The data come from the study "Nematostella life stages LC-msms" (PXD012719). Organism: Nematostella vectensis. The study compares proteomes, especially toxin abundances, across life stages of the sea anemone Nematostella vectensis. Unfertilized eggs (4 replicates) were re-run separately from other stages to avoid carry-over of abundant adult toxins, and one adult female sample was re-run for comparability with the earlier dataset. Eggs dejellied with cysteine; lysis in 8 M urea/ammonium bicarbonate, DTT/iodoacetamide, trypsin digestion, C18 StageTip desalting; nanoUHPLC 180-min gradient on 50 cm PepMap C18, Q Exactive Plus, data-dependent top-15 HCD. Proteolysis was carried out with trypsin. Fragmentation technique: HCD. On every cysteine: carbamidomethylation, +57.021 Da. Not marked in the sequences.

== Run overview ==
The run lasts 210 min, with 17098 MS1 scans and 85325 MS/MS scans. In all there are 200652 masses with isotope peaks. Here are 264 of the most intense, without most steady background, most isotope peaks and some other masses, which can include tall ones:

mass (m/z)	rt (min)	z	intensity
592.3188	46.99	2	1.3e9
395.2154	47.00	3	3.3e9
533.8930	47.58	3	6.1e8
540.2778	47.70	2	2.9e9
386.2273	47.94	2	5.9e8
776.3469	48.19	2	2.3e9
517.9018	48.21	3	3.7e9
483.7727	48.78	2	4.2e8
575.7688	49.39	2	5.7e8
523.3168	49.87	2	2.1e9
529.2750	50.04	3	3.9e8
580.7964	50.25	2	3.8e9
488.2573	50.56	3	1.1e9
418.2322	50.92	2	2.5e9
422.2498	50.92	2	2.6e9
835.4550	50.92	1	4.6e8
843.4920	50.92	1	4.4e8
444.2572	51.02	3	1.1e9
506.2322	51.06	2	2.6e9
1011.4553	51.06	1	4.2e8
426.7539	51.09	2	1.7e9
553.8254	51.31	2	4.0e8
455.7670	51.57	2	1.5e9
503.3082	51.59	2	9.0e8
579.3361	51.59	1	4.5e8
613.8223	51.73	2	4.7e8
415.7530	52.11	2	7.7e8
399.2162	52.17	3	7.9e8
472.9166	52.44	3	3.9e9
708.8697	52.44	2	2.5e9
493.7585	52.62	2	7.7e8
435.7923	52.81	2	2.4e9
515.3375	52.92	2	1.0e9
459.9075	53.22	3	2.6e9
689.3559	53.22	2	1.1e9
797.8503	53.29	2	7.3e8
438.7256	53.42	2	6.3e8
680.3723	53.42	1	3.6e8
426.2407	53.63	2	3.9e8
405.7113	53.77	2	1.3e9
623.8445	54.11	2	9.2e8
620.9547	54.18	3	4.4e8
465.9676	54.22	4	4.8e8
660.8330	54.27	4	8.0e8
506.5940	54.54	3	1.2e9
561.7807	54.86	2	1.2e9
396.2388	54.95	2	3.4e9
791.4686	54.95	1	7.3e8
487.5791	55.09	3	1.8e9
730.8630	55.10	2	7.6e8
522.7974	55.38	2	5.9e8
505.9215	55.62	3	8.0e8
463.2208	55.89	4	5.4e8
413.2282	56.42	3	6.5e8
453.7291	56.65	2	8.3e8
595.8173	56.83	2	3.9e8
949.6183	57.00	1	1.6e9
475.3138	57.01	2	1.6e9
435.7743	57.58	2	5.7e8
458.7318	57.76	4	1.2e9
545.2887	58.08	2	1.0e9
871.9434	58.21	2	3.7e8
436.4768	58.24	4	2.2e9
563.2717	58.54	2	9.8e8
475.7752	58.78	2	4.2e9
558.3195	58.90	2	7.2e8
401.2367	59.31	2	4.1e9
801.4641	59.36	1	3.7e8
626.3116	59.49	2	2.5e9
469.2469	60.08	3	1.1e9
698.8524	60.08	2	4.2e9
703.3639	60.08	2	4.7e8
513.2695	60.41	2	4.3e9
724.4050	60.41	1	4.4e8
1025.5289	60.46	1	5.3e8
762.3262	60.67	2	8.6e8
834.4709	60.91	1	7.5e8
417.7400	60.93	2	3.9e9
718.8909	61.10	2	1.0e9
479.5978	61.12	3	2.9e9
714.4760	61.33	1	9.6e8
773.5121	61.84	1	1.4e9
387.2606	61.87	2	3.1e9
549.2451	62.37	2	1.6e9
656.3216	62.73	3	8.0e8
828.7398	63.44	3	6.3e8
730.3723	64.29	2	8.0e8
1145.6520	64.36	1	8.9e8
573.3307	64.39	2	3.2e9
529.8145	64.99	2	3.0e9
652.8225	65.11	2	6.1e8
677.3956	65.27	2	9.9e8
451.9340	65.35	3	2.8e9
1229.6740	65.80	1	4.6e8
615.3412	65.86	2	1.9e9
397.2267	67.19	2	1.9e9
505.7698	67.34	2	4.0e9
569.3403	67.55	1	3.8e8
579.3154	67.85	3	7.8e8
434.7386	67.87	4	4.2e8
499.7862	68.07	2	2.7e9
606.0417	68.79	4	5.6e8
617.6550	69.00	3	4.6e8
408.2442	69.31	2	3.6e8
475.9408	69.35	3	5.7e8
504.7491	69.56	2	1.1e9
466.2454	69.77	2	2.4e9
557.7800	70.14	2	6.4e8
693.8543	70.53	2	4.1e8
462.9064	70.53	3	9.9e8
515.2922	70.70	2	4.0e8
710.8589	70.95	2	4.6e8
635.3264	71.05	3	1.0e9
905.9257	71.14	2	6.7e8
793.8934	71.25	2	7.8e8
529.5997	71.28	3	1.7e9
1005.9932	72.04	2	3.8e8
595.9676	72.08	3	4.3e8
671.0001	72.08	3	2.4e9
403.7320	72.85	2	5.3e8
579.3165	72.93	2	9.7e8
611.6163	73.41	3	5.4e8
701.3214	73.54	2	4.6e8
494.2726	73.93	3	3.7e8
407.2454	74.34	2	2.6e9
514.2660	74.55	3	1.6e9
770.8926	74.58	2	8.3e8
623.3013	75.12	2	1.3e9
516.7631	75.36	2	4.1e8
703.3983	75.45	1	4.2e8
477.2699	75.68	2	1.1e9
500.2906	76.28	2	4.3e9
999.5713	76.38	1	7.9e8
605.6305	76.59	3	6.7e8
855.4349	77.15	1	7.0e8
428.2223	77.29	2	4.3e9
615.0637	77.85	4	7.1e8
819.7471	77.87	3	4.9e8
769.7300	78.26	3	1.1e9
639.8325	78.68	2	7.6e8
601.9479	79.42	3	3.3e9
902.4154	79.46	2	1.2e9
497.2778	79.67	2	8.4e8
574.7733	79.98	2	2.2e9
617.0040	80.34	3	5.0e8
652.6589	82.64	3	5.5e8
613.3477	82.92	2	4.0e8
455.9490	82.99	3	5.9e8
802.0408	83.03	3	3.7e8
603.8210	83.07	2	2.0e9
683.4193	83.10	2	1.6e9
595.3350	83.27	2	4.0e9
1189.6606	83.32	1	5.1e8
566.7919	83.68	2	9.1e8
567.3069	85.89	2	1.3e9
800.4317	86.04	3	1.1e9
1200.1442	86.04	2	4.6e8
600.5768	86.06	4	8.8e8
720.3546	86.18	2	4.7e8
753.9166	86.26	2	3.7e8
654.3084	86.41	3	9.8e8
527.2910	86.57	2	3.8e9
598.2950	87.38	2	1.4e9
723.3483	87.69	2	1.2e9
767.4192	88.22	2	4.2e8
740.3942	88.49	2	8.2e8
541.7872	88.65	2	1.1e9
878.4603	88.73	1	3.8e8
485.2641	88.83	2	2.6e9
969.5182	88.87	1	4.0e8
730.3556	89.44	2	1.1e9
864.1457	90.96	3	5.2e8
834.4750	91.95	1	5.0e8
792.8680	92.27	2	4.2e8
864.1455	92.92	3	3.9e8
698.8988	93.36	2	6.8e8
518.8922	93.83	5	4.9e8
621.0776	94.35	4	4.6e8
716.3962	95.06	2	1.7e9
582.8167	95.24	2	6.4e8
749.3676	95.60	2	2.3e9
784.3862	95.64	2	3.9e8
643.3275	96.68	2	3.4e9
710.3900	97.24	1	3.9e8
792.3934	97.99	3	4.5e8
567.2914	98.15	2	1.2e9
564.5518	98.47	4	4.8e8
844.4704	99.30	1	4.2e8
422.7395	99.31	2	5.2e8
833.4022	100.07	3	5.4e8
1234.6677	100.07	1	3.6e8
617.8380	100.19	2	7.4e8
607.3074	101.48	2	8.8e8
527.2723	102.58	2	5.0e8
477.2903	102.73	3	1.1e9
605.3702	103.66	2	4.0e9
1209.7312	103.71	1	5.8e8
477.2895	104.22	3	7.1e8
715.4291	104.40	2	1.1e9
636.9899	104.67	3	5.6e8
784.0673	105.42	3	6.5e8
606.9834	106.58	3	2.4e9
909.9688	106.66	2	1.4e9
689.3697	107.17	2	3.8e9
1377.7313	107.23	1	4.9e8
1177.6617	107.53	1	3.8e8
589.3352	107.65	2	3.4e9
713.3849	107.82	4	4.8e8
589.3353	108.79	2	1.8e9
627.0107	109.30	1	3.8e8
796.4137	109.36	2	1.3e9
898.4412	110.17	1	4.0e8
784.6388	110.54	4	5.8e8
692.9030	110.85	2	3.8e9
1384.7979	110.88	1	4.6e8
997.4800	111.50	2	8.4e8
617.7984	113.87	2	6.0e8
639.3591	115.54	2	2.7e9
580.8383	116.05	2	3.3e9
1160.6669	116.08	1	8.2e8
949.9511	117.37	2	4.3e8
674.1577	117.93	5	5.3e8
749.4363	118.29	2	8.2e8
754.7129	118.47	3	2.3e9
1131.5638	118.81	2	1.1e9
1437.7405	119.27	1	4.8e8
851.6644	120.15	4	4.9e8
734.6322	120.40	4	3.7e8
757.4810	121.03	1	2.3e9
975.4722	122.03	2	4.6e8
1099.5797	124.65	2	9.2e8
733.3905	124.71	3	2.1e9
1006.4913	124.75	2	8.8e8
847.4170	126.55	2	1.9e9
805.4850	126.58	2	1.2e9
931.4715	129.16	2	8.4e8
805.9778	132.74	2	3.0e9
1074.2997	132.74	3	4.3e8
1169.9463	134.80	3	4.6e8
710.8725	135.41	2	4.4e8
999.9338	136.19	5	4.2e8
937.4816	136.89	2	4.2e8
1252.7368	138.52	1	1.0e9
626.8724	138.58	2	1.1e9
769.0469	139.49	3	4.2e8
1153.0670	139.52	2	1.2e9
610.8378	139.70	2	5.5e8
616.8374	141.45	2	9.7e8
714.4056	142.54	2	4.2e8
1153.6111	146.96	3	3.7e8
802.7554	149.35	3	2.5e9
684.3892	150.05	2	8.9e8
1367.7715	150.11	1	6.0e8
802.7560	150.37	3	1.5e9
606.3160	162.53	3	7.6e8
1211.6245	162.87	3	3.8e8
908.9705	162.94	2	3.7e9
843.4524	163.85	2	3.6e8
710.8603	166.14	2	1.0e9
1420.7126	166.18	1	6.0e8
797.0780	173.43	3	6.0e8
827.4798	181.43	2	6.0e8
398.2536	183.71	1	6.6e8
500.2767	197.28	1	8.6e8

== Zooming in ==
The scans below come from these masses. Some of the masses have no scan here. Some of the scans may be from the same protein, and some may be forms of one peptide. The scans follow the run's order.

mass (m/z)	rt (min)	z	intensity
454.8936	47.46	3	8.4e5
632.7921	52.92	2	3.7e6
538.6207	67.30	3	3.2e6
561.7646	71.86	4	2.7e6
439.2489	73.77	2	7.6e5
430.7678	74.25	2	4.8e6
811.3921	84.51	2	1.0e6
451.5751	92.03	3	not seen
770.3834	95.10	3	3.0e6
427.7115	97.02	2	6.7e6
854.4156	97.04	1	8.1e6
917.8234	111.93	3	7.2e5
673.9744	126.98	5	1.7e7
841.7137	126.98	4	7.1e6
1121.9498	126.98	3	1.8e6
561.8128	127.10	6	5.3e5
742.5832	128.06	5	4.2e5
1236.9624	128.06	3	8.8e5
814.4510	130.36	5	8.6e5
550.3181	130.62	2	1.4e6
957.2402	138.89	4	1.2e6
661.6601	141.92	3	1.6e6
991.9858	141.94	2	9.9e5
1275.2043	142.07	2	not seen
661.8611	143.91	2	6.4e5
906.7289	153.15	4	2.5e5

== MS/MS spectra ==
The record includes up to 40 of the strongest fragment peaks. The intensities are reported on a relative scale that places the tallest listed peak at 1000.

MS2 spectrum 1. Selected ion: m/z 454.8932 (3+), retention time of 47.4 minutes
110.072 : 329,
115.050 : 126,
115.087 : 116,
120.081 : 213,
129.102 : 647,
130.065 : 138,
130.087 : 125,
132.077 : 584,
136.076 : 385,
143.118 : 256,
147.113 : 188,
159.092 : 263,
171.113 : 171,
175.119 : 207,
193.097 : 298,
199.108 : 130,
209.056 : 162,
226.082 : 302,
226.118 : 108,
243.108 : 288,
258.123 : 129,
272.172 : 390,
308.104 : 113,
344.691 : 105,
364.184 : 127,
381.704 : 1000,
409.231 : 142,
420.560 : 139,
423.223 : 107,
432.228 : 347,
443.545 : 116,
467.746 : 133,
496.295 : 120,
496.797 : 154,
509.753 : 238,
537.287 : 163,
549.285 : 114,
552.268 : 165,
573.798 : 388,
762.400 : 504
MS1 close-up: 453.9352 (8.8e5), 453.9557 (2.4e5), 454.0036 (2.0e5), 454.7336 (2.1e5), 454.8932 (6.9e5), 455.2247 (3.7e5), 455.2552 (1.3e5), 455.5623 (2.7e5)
Matched peaks:
- 175.119: y1 +R
- 272.172: y2 +P
- 409.231: y3 +H
- 537.287: y4 +Q
- 762.400: y6 +PQ
- 381.704: y6^2
- 432.228: y7^2 +T
- 467.746: y8^2 +A
- 243.108: b2 +NQ
- 423.223: y7-H2O^2
- 552.268: y9-NH3^2
- 226.082: b2-NH3
- 171.113: TP-CO internal
- 199.108: TP internal
- 226.118: PQ internal
- 258.123: WA internal
- 110.072: immonium H
- 159.092: immonium W
Peptide: NQWATPQQHPR 99%
Protein: OCIA domain-containing protein (NEMVEDRAFT_v1g199578, A7RN54)

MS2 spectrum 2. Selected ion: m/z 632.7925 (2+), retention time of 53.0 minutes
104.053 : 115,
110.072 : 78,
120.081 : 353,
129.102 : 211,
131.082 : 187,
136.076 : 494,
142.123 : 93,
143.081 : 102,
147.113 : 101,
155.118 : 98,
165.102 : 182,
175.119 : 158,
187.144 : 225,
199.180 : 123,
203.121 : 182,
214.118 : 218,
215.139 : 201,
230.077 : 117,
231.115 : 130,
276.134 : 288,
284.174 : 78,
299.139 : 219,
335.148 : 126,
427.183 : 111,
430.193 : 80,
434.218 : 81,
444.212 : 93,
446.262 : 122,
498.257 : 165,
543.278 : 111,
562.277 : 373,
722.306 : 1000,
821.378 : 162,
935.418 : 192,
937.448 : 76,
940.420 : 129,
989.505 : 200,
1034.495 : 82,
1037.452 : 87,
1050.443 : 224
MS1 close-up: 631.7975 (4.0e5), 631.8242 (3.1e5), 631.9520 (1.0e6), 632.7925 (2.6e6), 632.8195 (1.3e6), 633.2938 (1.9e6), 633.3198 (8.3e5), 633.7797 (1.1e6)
Matched peaks:
- 175.119: y1 +R
- 335.148: y2 +C
- 434.218: y3 +V
- 562.277: y5 +GA
- 722.306: y6 +C
- 821.378: y7 +V
- 935.418: y8 +N
- 1050.443: y9 +D
- 215.139: b2 +LT
- 444.212: b4 +DN
- 543.278: b5 +V
- 427.183: b4-NH3
- 187.144: a2
- 214.118: NV internal
- 230.077: DN internal
- 430.193: TDNV internal
Peptide: LTDNVCGAVCR 99%
Protein: Importin N-terminal domain-containing protein (NEMVEDRAFT_v1g248390, A7T0R7)

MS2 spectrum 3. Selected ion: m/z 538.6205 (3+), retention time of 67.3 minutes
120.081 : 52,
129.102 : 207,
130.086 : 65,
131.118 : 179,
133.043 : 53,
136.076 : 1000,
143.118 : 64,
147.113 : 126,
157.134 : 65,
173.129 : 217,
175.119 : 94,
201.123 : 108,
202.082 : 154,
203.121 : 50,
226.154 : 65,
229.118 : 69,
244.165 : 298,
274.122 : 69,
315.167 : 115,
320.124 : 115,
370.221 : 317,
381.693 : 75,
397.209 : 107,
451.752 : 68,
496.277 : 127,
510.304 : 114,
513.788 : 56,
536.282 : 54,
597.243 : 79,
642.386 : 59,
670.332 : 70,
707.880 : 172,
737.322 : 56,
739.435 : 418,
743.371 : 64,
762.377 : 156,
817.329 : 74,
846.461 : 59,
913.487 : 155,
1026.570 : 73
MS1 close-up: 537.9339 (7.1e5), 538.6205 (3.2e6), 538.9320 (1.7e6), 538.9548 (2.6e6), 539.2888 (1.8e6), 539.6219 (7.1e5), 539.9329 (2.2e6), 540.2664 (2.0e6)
Matched peaks:
- 147.113: y1 +K
- 244.165: y2 +P
- 743.371: y6
- 913.487: y8 +GI
- 1026.570: y9 +I
- 513.788: y9^2
- 274.122: b2 +LC
- 129.102: y1-H2O
- 130.086: y1-NH3
- 226.154: y2-H2O
- 315.167: SNL internal
- 133.043: immonium C(cam)
- 136.076: immonium Y
Peptide: LCSNLIGIHQAYPK 90%
Protein: Hexosyltransferase (NEMVEDRAFT_v1g243504, A7S848)

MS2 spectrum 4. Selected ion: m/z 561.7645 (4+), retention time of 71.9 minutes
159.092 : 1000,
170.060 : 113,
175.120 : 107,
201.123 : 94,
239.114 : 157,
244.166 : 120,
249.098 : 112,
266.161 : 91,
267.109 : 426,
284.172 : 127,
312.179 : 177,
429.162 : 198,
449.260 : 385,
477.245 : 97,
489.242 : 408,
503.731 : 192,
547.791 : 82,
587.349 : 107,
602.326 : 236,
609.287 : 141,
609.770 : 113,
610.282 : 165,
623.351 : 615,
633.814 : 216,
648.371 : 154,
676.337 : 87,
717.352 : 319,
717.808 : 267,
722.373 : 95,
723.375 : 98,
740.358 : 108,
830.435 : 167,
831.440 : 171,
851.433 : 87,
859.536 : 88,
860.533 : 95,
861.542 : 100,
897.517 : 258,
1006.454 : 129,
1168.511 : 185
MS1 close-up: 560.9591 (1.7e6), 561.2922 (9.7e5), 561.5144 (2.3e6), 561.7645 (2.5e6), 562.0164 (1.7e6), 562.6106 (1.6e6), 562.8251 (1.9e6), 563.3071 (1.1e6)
Matched peaks:
- 284.172: y2 +HK
- 623.351: y5 +PEL
- 312.179: y5^2
- 267.109: b2 +HE
- 1006.454: b8
- 503.731: b8^2
- 609.770: b10^2 +PD
- 717.808: b12^2 +TD
- 266.161: y2-H2O
- 249.098: b2-H2O
- 239.114: a2
- 429.162: PDTD internal
- 477.245: PELH internal
- 740.358: PKPCWA internal
- 159.092: immonium W
Peptide: HEPKPCWAPDTDWPELHK via the M+1 peak 90%
Protein: Hexosyltransferase (NEMVEDRAFT_v1g243504, A7S848)

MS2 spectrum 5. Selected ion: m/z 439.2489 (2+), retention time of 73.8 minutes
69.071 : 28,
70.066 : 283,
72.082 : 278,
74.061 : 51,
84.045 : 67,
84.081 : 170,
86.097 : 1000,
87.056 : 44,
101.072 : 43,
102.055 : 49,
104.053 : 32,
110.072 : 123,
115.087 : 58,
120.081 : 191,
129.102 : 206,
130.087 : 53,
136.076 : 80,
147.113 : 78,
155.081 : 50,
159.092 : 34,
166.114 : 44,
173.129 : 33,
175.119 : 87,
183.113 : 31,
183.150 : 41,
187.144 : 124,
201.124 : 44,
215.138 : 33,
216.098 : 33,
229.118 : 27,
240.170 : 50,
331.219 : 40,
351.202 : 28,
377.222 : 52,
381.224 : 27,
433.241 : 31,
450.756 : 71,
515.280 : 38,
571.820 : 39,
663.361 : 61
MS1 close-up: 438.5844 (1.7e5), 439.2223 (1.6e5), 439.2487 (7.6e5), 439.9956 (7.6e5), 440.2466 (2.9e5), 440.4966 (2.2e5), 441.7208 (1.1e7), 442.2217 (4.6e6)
Matched peaks:
- 175.119: y1 +R
- 663.361: y7
- 215.138: b2 +TL
- 74.061: a1
- 187.144: a2
- 86.097: immonium L/I
- 120.081: immonium F
Peptide: TLGIGGFGR 80%
Protein: cGMP-dependent protein kinase (NEMVEDRAFT_v1g244400, A7SCZ7), if the peptide is right

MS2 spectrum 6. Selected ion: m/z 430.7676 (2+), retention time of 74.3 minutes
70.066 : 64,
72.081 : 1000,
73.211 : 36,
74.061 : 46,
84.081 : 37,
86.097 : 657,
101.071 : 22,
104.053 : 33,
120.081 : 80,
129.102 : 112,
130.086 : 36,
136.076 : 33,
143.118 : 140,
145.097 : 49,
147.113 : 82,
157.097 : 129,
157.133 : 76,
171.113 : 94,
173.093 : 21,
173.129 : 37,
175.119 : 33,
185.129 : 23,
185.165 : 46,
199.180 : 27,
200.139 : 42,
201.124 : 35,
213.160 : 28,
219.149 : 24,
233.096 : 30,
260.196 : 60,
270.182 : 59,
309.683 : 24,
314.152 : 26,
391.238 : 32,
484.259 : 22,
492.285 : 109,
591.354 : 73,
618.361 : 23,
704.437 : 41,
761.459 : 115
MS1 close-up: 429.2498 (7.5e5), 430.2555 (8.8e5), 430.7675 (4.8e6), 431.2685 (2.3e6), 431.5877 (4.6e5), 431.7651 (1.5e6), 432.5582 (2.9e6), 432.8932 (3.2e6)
Matched peaks:
- 147.113: y1 +K
- 260.196: y2 +I
- 391.238: y3 +M
- 492.285: y4 +T
- 591.354: y5 +V
- 704.437: y6 +L
- 761.459: y7 +G
- 157.097: b2 +VG
- 270.182: b3 +L
- 130.086: y1-NH3
- 129.102: a2
- 143.118: GL-CO internal
- 171.113: GL internal
- 173.129: VT-CO internal
- 185.165: LV-CO internal
- 201.124: VT internal
- 213.160: LV internal
- 233.096: TM internal
- 72.081: immonium V
- 74.061: immonium T
- 84.081: immonium K-NH3
- 86.097: immonium L/I
- 104.053: immonium M
Peptide: VGLVTMIK 99%
Protein: Importin N-terminal domain-containing protein (NEMVEDRAFT_v1g248390, A7T0R7)

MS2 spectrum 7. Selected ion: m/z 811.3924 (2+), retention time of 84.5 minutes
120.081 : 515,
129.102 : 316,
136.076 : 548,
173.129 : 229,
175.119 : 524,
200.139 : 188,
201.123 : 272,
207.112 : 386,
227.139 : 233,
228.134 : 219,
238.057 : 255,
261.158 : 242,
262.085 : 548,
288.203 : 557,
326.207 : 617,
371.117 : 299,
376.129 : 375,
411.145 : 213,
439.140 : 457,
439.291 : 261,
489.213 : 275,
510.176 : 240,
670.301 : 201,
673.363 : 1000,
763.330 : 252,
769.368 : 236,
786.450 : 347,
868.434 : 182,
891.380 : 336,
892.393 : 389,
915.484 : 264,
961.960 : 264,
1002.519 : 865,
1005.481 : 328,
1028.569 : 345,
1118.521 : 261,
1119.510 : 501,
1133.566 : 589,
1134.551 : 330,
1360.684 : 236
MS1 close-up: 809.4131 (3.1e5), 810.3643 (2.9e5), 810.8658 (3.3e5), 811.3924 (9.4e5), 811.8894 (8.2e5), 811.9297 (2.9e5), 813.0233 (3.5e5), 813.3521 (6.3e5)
Matched peaks:
- 175.119: y1 +R
- 673.363: y7
- 786.450: y8 +L
- 915.484: y9 +E
- 1002.519: y10 +S
- 1133.566: y11 +M
- 1360.684: y13 +NL
- 262.085: b2 +TC
- 376.129: b3 +N
- 489.213: b4 +L
Peptide: TCNLMSELPSATAAR 90%
Protein: Ras GTPase-activating protein 1 (NEMVEDRAFT_v1g190378, A7SJB4)

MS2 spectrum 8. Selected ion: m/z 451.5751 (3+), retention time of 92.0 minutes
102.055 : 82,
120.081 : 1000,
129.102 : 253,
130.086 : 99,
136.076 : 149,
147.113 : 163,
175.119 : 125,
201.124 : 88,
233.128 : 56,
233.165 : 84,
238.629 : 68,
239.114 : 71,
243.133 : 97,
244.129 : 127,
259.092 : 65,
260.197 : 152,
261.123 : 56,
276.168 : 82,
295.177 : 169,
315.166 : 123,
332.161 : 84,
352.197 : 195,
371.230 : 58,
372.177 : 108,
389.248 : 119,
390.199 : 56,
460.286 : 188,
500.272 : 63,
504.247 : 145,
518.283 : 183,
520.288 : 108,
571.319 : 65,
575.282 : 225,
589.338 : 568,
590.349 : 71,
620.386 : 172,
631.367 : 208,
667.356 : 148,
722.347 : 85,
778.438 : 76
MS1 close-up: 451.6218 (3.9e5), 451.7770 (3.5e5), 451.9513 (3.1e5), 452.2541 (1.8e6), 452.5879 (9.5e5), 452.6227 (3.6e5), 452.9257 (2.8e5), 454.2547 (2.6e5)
Matched peaks:
- 147.113: y1 +K
- 260.197: y2 +I
- 518.283: y4 +EE
- 631.367: y5 +L
- 778.438: y6 +F
- 244.129: b2 +KD
- 504.247: b4 +PY
- 575.282: b5 +A
- 722.347: b6 +F
- 129.102: y1-H2O
- 130.086: y1-NH3
- 371.230: y3-H2O
- 500.272: y4-H2O
- 233.128: PY-CO internal
- 243.133: LE internal
- 259.092: EE internal
- 261.123: PY internal
- 332.161: PYA internal
- 372.177: LEE internal
- 102.055: immonium E
- 120.081: immonium F
- 136.076: immonium Y
Peptide: KDPYAFLEEIK 99%
Protein: Vesicle-associated membrane protein 7 (NEMVEDRAFT_v1g183227, A7RXX6)

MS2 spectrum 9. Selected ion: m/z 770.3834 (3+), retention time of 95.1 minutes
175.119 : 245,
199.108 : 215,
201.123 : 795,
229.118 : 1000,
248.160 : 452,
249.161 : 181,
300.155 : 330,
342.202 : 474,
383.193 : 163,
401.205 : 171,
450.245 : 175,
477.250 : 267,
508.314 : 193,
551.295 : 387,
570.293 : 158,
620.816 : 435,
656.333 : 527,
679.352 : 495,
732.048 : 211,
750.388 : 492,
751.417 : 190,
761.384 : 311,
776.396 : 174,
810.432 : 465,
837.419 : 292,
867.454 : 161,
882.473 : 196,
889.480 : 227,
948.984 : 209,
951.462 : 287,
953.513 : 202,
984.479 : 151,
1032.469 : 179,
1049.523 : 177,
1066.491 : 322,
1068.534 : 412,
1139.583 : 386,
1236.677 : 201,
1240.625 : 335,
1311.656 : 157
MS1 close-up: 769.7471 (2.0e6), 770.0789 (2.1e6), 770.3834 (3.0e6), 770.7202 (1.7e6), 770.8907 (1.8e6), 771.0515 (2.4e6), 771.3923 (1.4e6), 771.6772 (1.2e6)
Matched peaks:
- 175.119: y1 +R
- 450.245: y3 +FQ
- 551.295: y4 +T
- 679.352: y5 +Q
- 750.388: y6 +A
- 837.419: y7 +S
- 951.462: y8 +N
- 1066.491: y9 +D
- 984.479: y17^2
- 229.118: b2 +ID
- 342.202: b3 +I
- 882.473: b8-H2O
- 201.123: a2
Peptide: IDILMDKAETLDNSAQTFQR 99%
Protein: Vesicle-associated membrane protein 7 (NEMVEDRAFT_v1g183227, A7RXX6)

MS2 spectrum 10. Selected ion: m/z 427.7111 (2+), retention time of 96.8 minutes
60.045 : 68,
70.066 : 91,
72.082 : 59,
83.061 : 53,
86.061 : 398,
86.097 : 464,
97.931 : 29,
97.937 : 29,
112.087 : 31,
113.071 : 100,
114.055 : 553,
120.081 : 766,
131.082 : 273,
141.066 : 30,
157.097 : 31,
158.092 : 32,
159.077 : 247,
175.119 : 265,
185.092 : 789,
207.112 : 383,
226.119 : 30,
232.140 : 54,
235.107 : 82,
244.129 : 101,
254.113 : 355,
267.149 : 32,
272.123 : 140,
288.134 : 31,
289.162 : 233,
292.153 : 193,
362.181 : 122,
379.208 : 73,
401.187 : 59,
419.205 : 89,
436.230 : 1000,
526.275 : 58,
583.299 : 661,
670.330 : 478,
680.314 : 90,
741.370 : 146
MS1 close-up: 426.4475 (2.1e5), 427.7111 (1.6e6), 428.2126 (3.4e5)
Matched peaks:
- 175.119: y1 +R
- 289.162: y2 +N
- 436.230: y3 +F
- 583.299: y4 +F
- 292.153: y4^2
- 670.330: y5 +S
- 741.370: y6 +A
- 114.055: b1 +[Acetyl]-A
- 185.092: b2 +A
- 272.123: b3 +S
- 158.092: y1-NH3
- 362.181: y6-H2O^2
- 254.113: b3-H2O
- 401.187: b4-H2O
- 86.061: a1
- 157.097: a2
- 244.129: a3
- 131.082: AS-CO internal
- 141.066: AS-H2O internal
- 159.077: AS internal
- 207.112: SF-CO internal
- 235.107: SF internal
- 60.045: immonium S
- 112.087: immonium R-NH3
- 120.081: immonium F
Peptide: [Acetyl]-AASFFNR 99%
Protein: Prohibitin (NEMVEDRAFT_v1g177481, A7RG85)

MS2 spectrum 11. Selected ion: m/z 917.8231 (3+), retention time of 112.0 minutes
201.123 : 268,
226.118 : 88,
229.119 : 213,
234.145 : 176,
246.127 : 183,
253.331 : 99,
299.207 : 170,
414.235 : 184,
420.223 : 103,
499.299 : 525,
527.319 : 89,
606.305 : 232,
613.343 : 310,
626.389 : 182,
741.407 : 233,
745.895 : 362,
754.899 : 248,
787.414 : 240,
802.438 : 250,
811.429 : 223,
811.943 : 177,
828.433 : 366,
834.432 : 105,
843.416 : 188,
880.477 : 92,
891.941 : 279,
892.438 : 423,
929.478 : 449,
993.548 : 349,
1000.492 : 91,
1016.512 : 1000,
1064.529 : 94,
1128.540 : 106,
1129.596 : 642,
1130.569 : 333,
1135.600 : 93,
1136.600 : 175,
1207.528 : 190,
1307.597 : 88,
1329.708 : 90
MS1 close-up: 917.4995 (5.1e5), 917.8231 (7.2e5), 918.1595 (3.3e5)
Matched peaks:
- 499.299: y4
- 613.343: y5 +N
- 741.407: y6 +Q
- 828.433: y7 +S
- 929.478: y8 +T
- 1016.512: y9 +S
- 1129.596: y10 +L
- 1329.708: y12 +SI
- 787.414: y14^2 +LM
- 880.477: b8
- 993.548: b9 +I
- 754.899: b14^2
- 811.429: b15^2 +I
- 745.895: b14-H2O^2
- 802.438: b15-H2O^2
- 201.123: SL internal
- 226.118: PQ internal
Peptide: EAFKHPAVIPSLMSILSTSQNPQVR via the M+1 peak 99%
Protein: Importin N-terminal domain-containing protein (NEMVEDRAFT_v1g248390, A7T0R7)

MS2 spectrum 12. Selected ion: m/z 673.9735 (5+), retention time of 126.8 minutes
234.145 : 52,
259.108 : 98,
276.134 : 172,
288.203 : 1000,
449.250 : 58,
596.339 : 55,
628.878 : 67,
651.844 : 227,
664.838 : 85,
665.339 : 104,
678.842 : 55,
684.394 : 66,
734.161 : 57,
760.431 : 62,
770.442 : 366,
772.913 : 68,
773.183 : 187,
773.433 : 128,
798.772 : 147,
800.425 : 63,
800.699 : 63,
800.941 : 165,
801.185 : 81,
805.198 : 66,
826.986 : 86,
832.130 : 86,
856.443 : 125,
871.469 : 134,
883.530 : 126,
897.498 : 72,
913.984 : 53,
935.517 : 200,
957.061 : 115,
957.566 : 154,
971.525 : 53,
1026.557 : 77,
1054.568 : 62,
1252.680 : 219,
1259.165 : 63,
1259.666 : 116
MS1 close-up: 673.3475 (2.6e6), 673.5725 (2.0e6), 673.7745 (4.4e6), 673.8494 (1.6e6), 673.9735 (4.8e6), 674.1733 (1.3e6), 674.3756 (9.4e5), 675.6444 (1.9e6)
Matched peaks:
- 288.203: y2 +IR
- 628.878: y10^2
- 770.442: y12^2 +PW
- 826.986: y13^2 +I
- 883.530: y14^2 +L
- 957.061: y15^2 +F
- 798.772: y20^3
- 935.517: y24^3
- 276.134: b2 +FQ
- 871.469: b8
- 856.443: b16^2
- 259.108: b2-NH3
- 957.566: y15^2 iso1
Peptide: FQGVKPDVVGEGTHFLIPWVQRPIIFDIR via the M+2 peak 90%
Protein: Prohibitin (NEMVEDRAFT_v1g177481, A7RG85)

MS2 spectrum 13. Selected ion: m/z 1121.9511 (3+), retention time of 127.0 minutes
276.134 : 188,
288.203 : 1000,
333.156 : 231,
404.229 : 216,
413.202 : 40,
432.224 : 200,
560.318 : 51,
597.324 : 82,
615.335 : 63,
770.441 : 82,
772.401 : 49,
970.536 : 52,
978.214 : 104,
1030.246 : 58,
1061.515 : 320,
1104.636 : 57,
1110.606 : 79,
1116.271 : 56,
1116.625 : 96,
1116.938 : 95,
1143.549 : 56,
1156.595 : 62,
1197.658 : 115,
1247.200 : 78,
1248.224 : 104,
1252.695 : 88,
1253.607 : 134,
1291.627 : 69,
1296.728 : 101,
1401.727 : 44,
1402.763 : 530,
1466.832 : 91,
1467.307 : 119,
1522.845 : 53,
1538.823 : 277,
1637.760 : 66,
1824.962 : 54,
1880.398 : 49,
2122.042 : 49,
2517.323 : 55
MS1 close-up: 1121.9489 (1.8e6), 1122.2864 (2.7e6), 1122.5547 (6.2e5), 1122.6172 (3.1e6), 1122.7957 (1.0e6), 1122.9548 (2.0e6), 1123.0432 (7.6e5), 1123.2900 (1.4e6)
Matched peaks:
- 288.203: y2 +IR
- 770.441: y12^2
- 1104.636: y18^2
- 1197.658: y20^2 +GE
- 1247.200: y21^2 +V
- 1296.728: y22^2 +V
- 1402.763: y24^2 +PD
- 1030.246: y27^3 +GVK
- 276.134: b2 +FQ
- 333.156: b3 +G
- 432.224: b4 +V
- 560.318: b5 +K
- 772.401: b7 +PD
- 970.536: b9 +VV
- 1156.595: b11 +GE
- 1824.962: b17
- 1538.823: b27^2
- 1522.845: y12-NH3
- 404.229: a4
- 1116.271: parent-NH3^3
Peptide: FQGVKPDVVGEGTHFLIPWVQRPIIFDIR 90%
Protein: Prohibitin (NEMVEDRAFT_v1g177481, A7RG85)

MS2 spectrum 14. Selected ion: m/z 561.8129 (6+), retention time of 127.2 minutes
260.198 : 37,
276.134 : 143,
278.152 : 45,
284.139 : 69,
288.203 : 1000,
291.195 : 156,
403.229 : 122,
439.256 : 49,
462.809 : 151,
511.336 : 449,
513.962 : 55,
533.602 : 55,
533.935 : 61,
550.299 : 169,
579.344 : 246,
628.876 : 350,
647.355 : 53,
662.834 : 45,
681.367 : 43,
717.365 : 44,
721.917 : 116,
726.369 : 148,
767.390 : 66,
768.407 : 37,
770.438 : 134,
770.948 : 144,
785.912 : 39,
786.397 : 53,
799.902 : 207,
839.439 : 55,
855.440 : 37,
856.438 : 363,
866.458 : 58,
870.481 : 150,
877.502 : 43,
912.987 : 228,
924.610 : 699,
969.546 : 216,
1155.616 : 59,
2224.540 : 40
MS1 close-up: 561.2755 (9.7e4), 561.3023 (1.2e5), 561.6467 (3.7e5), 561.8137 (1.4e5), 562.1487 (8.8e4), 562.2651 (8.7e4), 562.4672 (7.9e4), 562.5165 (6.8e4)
Matched peaks:
- 288.203: y2 +IR
- 403.229: y3 +D
- 550.299: y4 +F
- 579.344: y9^2
- 628.876: y10^2 +V
- 721.917: y11^2 +W
- 770.438: y12^2 +P
- 513.962: y12^3
- 276.134: b2 +FQ
- 726.369: b14^2
- 799.902: b15^2 +F
- 533.602: b15^3
- 856.438: b16^2 +L
- 912.987: b17^2 +I
- 717.365: b14-H2O^2
- 284.139: PW internal
- 533.935: b15^3 iso1
Peptide: FQGVKPDVVGEGTHFLIPWVQRPIIFDIR via the M+2 peak 90%
Protein: Prohibitin (NEMVEDRAFT_v1g177481, A7RG85)

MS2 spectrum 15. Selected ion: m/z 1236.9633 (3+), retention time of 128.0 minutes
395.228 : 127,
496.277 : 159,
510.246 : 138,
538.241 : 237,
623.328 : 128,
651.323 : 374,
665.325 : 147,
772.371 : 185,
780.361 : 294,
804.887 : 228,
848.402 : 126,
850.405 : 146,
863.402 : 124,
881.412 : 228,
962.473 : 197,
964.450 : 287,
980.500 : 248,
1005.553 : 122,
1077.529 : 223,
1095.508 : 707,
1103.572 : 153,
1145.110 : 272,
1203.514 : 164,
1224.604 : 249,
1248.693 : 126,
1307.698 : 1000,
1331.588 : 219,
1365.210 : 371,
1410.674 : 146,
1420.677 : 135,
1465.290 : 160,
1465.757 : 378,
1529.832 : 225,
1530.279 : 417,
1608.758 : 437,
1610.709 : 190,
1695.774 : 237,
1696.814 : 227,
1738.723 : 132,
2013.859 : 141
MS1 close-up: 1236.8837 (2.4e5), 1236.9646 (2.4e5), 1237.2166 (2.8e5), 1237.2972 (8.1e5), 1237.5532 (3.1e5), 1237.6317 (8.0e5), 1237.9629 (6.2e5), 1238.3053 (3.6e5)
Matched peaks:
- 395.228: y3 +FTK
- 496.277: y4 +T
- 1005.553: y9
- 1248.693: y11 +SR
- 1145.110: y21^2
- 1307.698: y24^2 +PLD
- 1365.210: y25^2 +D
- 1103.572: y30^3
- 538.241: b4
- 651.323: b5 +L
- 780.361: b6 +E
- 881.412: b7 +T
- 980.500: b8 +V
- 1095.508: b9 +D
- 1420.677: b12 +PLD
- 863.402: b7-H2O
- 962.473: b8-H2O
- 510.246: a4
- 623.328: a5
Peptide: VWDHLETVDPLDSQDDANLALLSRPELGITFTK 90%
Protein: glycogenin glucosyltransferase (NEMVEDRAFT_v1g129041, A7SRP6)

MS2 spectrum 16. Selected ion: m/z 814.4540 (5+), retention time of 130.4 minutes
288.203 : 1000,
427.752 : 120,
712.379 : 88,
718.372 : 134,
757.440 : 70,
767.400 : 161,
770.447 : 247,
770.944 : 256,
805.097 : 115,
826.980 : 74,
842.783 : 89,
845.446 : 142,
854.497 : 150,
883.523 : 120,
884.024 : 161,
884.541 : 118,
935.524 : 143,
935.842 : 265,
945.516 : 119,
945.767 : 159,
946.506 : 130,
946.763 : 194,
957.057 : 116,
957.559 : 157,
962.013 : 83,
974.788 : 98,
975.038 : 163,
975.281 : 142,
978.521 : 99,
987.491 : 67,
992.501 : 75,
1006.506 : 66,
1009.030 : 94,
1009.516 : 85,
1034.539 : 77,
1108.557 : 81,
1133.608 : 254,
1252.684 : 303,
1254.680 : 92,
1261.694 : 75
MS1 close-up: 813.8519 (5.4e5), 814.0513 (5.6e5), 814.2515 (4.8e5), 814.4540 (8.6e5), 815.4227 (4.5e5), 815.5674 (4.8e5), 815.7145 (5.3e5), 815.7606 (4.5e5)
Matched peaks:
- 288.203: y2 +IR
- 770.447: y12^2
- 826.980: y13^2 +I
- 883.523: y14^2 +L
- 957.057: y15^2 +F
- 935.524: y24^3
- 1034.539: b9
- 1133.608: b10 +V
- 1261.694: b11 +K
- 718.372: b20^3
- 767.400: b21^3 +F
- 805.097: b22^3 +L
- 842.783: b23^3 +I
- 1254.680: b23-H2O^2
- 770.944: y12^2 iso1
- 884.024: y14^2 iso1
- 957.559: y15^2 iso1
Peptide: AVIFDRFQGVKPDVVGEGTHFLIPWVQRPIIFDIR via the M+3 peak 60%
Protein: Prohibitin (NEMVEDRAFT_v1g177481, A7RG85), if the peptide is right

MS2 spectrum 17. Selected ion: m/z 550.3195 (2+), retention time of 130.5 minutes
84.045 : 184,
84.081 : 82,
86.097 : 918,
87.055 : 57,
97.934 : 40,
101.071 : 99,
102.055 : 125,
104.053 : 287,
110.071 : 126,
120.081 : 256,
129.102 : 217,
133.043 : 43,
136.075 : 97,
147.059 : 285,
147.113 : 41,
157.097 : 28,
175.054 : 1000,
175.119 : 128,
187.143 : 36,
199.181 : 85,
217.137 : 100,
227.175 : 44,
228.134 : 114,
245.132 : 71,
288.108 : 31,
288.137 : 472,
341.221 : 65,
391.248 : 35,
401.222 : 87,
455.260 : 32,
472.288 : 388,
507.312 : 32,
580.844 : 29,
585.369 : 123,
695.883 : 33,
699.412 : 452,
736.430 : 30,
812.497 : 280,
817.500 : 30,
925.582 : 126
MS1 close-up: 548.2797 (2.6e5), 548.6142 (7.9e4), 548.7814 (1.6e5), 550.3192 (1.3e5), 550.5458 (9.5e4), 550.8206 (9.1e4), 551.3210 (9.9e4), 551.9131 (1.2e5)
Matched peaks:
- 175.119: y1 +R
- 472.288: y4 +PVT
- 585.369: y5 +L
- 699.412: y6 +N
- 812.497: y7 +L
- 925.582: y8 +L
- 175.054: b1 +[Carbamyl]-M
- 288.137: b2 +L
- 401.222: b3 +L
- 455.260: y4-NH3
- 228.134: y4-NH3^2
- 147.059: a1
- 199.181: LL-CO internal
- 227.175: LL internal
- 86.097: immonium L/I
- 87.055: immonium N
- 104.053: immonium M
Peptide: [Carbamyl]-MLLNLPVTR 90%
Protein: Prohibitin (NEMVEDRAFT_v1g177481, A7RG85)

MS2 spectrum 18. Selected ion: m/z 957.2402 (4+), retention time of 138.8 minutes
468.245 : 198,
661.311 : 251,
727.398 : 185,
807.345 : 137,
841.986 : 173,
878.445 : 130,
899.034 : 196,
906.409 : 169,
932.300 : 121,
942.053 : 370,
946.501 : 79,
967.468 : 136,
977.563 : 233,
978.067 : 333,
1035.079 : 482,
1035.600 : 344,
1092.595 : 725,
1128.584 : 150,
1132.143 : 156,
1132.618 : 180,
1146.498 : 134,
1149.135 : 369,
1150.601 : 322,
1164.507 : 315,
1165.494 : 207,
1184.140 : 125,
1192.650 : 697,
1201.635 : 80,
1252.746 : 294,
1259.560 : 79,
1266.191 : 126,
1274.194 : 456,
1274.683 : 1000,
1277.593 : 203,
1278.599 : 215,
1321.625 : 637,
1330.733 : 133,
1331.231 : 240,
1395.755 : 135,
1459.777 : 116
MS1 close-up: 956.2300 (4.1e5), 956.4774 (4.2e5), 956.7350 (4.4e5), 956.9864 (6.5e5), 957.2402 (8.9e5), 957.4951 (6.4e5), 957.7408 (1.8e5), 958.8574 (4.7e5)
Matched peaks:
- 841.986: y14^2
- 942.053: y16^2 +SL
- 977.563: y17^2 +A
- 1035.079: y18^2 +D
- 1092.595: y19^2 +D
- 1149.135: y20^2 +L
- 1192.650: y21^2 +S
- 1274.194: y22^2 +Y
- 1330.733: y23^2 +I
- 1459.777: y25^2 +EE
- 807.345: b8
- 906.409: b9 +V
- 1164.507: b11 +EE
- 1277.593: b12 +I
- 1184.140: y21-NH3^2
- 1146.498: b11-H2O
- 1259.560: b12-H2O
- 978.067: y17^2 iso1
- 1278.599: b12 iso1
- 1331.231: y23^2 iso1
Peptide: GFGCTGVQVEEIYSLDDASLENLRPVHGIIFLFK via the M+2 peak 90%
Protein: ubiquitinyl hydrolase 1 (NEMVEDRAFT_v1g125202, A7SNS9)

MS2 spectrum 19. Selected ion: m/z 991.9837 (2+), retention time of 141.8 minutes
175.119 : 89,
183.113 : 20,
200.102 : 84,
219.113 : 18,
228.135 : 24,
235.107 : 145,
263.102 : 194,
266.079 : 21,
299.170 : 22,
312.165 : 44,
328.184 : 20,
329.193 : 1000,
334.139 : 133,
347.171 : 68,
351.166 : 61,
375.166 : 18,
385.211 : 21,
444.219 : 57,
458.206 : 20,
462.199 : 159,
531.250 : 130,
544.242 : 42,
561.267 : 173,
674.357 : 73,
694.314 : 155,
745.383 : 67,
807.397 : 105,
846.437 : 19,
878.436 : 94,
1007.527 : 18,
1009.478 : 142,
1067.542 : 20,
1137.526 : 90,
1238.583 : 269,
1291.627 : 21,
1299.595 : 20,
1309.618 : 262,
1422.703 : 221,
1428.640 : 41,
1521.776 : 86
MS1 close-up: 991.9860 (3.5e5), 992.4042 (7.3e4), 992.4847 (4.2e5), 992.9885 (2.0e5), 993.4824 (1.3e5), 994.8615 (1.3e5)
Matched peaks:
- 175.119: y1 +R
- 329.193: y3 +PG
- 444.219: y4 +D
- 531.250: y5 +S
- 694.314: y6 +Y
- 807.397: y7 +L
- 878.436: y8 +A
- 1009.478: y9 +M
- 1137.526: y10 +Q
- 1238.583: y11 +T
- 1309.618: y12 +A
- 1422.703: y13 +L
- 1521.776: y14 +V
- 263.102: b2 +DF
- 334.139: b3 +A
- 462.199: b4 +Q
- 561.267: b5 +V
- 674.357: b6 +L
- 745.383: b7 +A
- 846.437: b8 +T
- 312.165: y3-NH3
- 544.242: b5-NH3
- 235.107: a2
- 200.102: AQ internal
- 219.113: FA internal
- 228.135: QV internal
- 299.170: AQV internal
- 347.171: FAQ internal
Peptide: DFAQVLATQMALYSDPGR 99%
Protein: Vesicle-associated membrane protein 7 (NEMVEDRAFT_v1g183227, A7RXX6)

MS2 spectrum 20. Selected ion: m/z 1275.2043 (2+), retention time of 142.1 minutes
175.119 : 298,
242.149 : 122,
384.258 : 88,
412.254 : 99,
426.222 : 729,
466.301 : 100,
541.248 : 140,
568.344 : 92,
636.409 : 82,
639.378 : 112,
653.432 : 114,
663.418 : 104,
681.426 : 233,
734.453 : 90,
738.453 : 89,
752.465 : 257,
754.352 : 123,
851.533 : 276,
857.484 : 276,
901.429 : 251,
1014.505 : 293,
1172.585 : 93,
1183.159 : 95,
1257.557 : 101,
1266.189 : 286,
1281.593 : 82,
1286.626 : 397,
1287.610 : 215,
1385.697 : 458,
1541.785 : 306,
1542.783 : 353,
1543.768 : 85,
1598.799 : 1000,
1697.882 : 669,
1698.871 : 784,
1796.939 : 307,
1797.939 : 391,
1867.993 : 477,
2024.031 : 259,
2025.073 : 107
Matched peaks:
- 175.119: y1 +R
- 426.222: y4 +GGH
- 541.248: y5 +D
- 754.352: y7 +NV
- 901.429: y8 +F
- 1014.505: y9 +L
- 1172.585: y11 +SA
- 1286.626: y12 +N
- 1385.697: y13 +V
- 1541.785: y15 +GV
- 1598.799: y16 +G
- 1697.882: y17 +V
- 1796.939: y18 +V
- 1867.993: y19 +A
- 2024.031: y21 +GV
- 242.149: b3 +LAG
- 412.254: b5 +LG
- 681.426: b8 +LGV
- 752.465: b9 +A
- 851.533: b10 +V
- 663.418: b8-H2O
- 734.453: b9-H2O
- 384.258: a5
- 653.432: a8
- 1266.189: parent-NH3^2
- 1542.783: y15 iso1
- 1698.871: y17 iso1
- 1797.939: y18 iso1
Peptide: LAGLGLGVAVVGGVVNSALFNVDGGHR via the M+1 peak 99%
Protein: Prohibitin (NEMVEDRAFT_v1g177481, A7RG85)

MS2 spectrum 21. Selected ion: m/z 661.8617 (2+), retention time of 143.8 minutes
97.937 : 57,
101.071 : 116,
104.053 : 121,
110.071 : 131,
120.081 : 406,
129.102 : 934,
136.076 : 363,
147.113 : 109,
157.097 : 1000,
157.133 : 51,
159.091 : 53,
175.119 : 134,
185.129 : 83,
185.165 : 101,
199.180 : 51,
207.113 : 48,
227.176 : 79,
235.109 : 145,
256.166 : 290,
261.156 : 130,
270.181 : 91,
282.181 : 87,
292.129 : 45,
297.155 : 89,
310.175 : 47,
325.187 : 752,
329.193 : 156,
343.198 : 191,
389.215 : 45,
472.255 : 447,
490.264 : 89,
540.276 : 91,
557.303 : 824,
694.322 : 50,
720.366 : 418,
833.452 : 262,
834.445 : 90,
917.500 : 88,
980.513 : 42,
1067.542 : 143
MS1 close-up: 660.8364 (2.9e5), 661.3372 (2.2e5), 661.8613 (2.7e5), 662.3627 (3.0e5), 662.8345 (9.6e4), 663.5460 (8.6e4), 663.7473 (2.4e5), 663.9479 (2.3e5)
Matched peaks: no ion series assigned
Peptide: unidentified

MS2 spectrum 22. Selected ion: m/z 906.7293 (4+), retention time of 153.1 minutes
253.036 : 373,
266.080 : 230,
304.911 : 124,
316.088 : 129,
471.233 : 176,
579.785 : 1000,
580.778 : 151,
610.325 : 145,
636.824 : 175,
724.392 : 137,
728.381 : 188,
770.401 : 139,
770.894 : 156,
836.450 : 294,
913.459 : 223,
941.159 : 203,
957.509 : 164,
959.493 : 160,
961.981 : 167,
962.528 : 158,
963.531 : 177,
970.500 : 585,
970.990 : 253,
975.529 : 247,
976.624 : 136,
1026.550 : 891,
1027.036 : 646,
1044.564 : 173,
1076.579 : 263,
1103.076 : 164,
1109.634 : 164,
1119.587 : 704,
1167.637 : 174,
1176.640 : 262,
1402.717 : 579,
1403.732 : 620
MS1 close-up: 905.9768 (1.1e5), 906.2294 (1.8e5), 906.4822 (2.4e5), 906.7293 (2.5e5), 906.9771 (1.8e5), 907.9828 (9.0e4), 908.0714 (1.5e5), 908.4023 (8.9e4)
Matched peaks:
- 962.528: y9
- 1402.717: y13
- 770.401: y14^2 +H
- 913.459: y17^2 +NTA
- 1026.550: y19^2 +LL
- 1119.587: y21^2 +SV
- 1167.637: y22-NH3^2
- 610.325: b6-NH3
- 963.531: y9 iso1
- 1403.732: y13 iso1
Peptide: QVITNACATQAILSVLLNTAHPDIDLGPNLSSFK via the M+2 peak 55%
Protein: ubiquitinyl hydrolase 1 (NEMVEDRAFT_v1g125202, A7SNS9), if the peptide is right

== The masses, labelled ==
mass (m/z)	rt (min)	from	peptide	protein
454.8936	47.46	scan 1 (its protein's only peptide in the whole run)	NQWATPQQHPR	OCIA domain-containing protein (A7RN54) (rests on one peptide)
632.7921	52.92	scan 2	LTDNVCGAVCR	Importin N-terminal domain-containing protein (A7T0R7)
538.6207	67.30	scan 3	LCSNLIGIHQAYPK	Hexosyltransferase (A7S848)
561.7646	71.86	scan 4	HEPKPCWAPDTDWPELHK via the M+1 peak	Hexosyltransferase (A7S848)
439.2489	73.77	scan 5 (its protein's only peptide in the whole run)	TLGIGGFGR (uncertain)	cGMP-dependent protein kinase (A7SCZ7), if the peptide is right (rests on one peptide)
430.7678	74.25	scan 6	VGLVTMIK	Importin N-terminal domain-containing protein (A7T0R7)
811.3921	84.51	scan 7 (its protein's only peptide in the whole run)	TCNLMSELPSATAAR	Ras GTPase-activating protein 1 (A7SJB4) (rests on one peptide)
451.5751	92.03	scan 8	KDPYAFLEEIK	Vesicle-associated membrane protein 7 (A7RXX6)
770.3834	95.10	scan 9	IDILMDKAETLDNSAQTFQR	Vesicle-associated membrane protein 7 (A7RXX6)
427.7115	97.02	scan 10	[Acetyl]-AASFFNR	Prohibitin (A7RG85)
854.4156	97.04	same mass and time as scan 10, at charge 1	[Acetyl]-AASFFNR	Prohibitin (A7RG85)
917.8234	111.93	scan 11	EAFKHPAVIPSLMSILSTSQNPQVR via the M+1 peak	Importin N-terminal domain-containing protein (A7T0R7)
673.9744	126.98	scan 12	FQGVKPDVVGEGTHFLIPWVQRPIIFDIR via the M+2 peak	Prohibitin (A7RG85)
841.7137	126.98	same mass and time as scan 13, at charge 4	FQGVKPDVVGEGTHFLIPWVQRPIIFDIR	Prohibitin (A7RG85)
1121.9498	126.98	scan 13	FQGVKPDVVGEGTHFLIPWVQRPIIFDIR	Prohibitin (A7RG85)
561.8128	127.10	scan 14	FQGVKPDVVGEGTHFLIPWVQRPIIFDIR via the M+2 peak	Prohibitin (A7RG85)
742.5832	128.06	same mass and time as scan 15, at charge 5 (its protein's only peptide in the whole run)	VWDHLETVDPLDSQDDANLALLSRPELGITFTK	glycogenin glucosyltransferase (A7SRP6) (rests on one peptide)
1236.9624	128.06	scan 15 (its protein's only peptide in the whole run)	VWDHLETVDPLDSQDDANLALLSRPELGITFTK	glycogenin glucosyltransferase (A7SRP6) (rests on one peptide)
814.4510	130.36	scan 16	AVIFDRFQGVKPDVVGEGTHFLIPWVQRPIIFDIR via the M+3 peak (uncertain)	Prohibitin (A7RG85), if the peptide is right
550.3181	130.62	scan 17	[Carbamyl]-MLLNLPVTR	Prohibitin (A7RG85)
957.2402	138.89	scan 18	GFGCTGVQVEEIYSLDDASLENLRPVHGIIFLFK via the M+2 peak	ubiquitinyl hydrolase 1 (A7SNS9)
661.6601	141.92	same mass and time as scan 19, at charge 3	DFAQVLATQMALYSDPGR	Vesicle-associated membrane protein 7 (A7RXX6)
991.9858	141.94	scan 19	DFAQVLATQMALYSDPGR	Vesicle-associated membrane protein 7 (A7RXX6)
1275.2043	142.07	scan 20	LAGLGLGVAVVGGVVNSALFNVDGGHR via the M+1 peak	Prohibitin (A7RG85)
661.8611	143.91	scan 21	unknown	-
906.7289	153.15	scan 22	QVITNACATQAILSVLLNTAHPDIDLGPNLSSFK via the M+2 peak (uncertain)	ubiquitinyl hydrolase 1 (A7SNS9), if the peptide is right

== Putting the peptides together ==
- Scans 2, 6 and 11: 3 peptides of Importin N-terminal domain-containing protein (NEMVEDRAFT_v1g248390, A7T0R7). These scans cover residues 28-52, 984-994 and 1069-1076 of its 1107 residues.
- Scans 3 and 4: 2 peptides of Hexosyltransferase (NEMVEDRAFT_v1g243504, A7S848). These scans cover residues 279-292 and 339-356 of its 366 residues.
- Scans 8, 9 and 19: 3 peptides of Vesicle-associated membrane protein 7 (NEMVEDRAFT_v1g183227, A7RXX6). These scans cover residues 73-83, 106-123 and 157-176 of its 218 residues.
- Scans 10, 12, 13, 14, 17 and 20: 4 peptides of Prohibitin (NEMVEDRAFT_v1g177481, A7RG85). These scans cover residues 2-35, 42-70 and 266-274 of its 274 residues. Scan 16 may belong here too.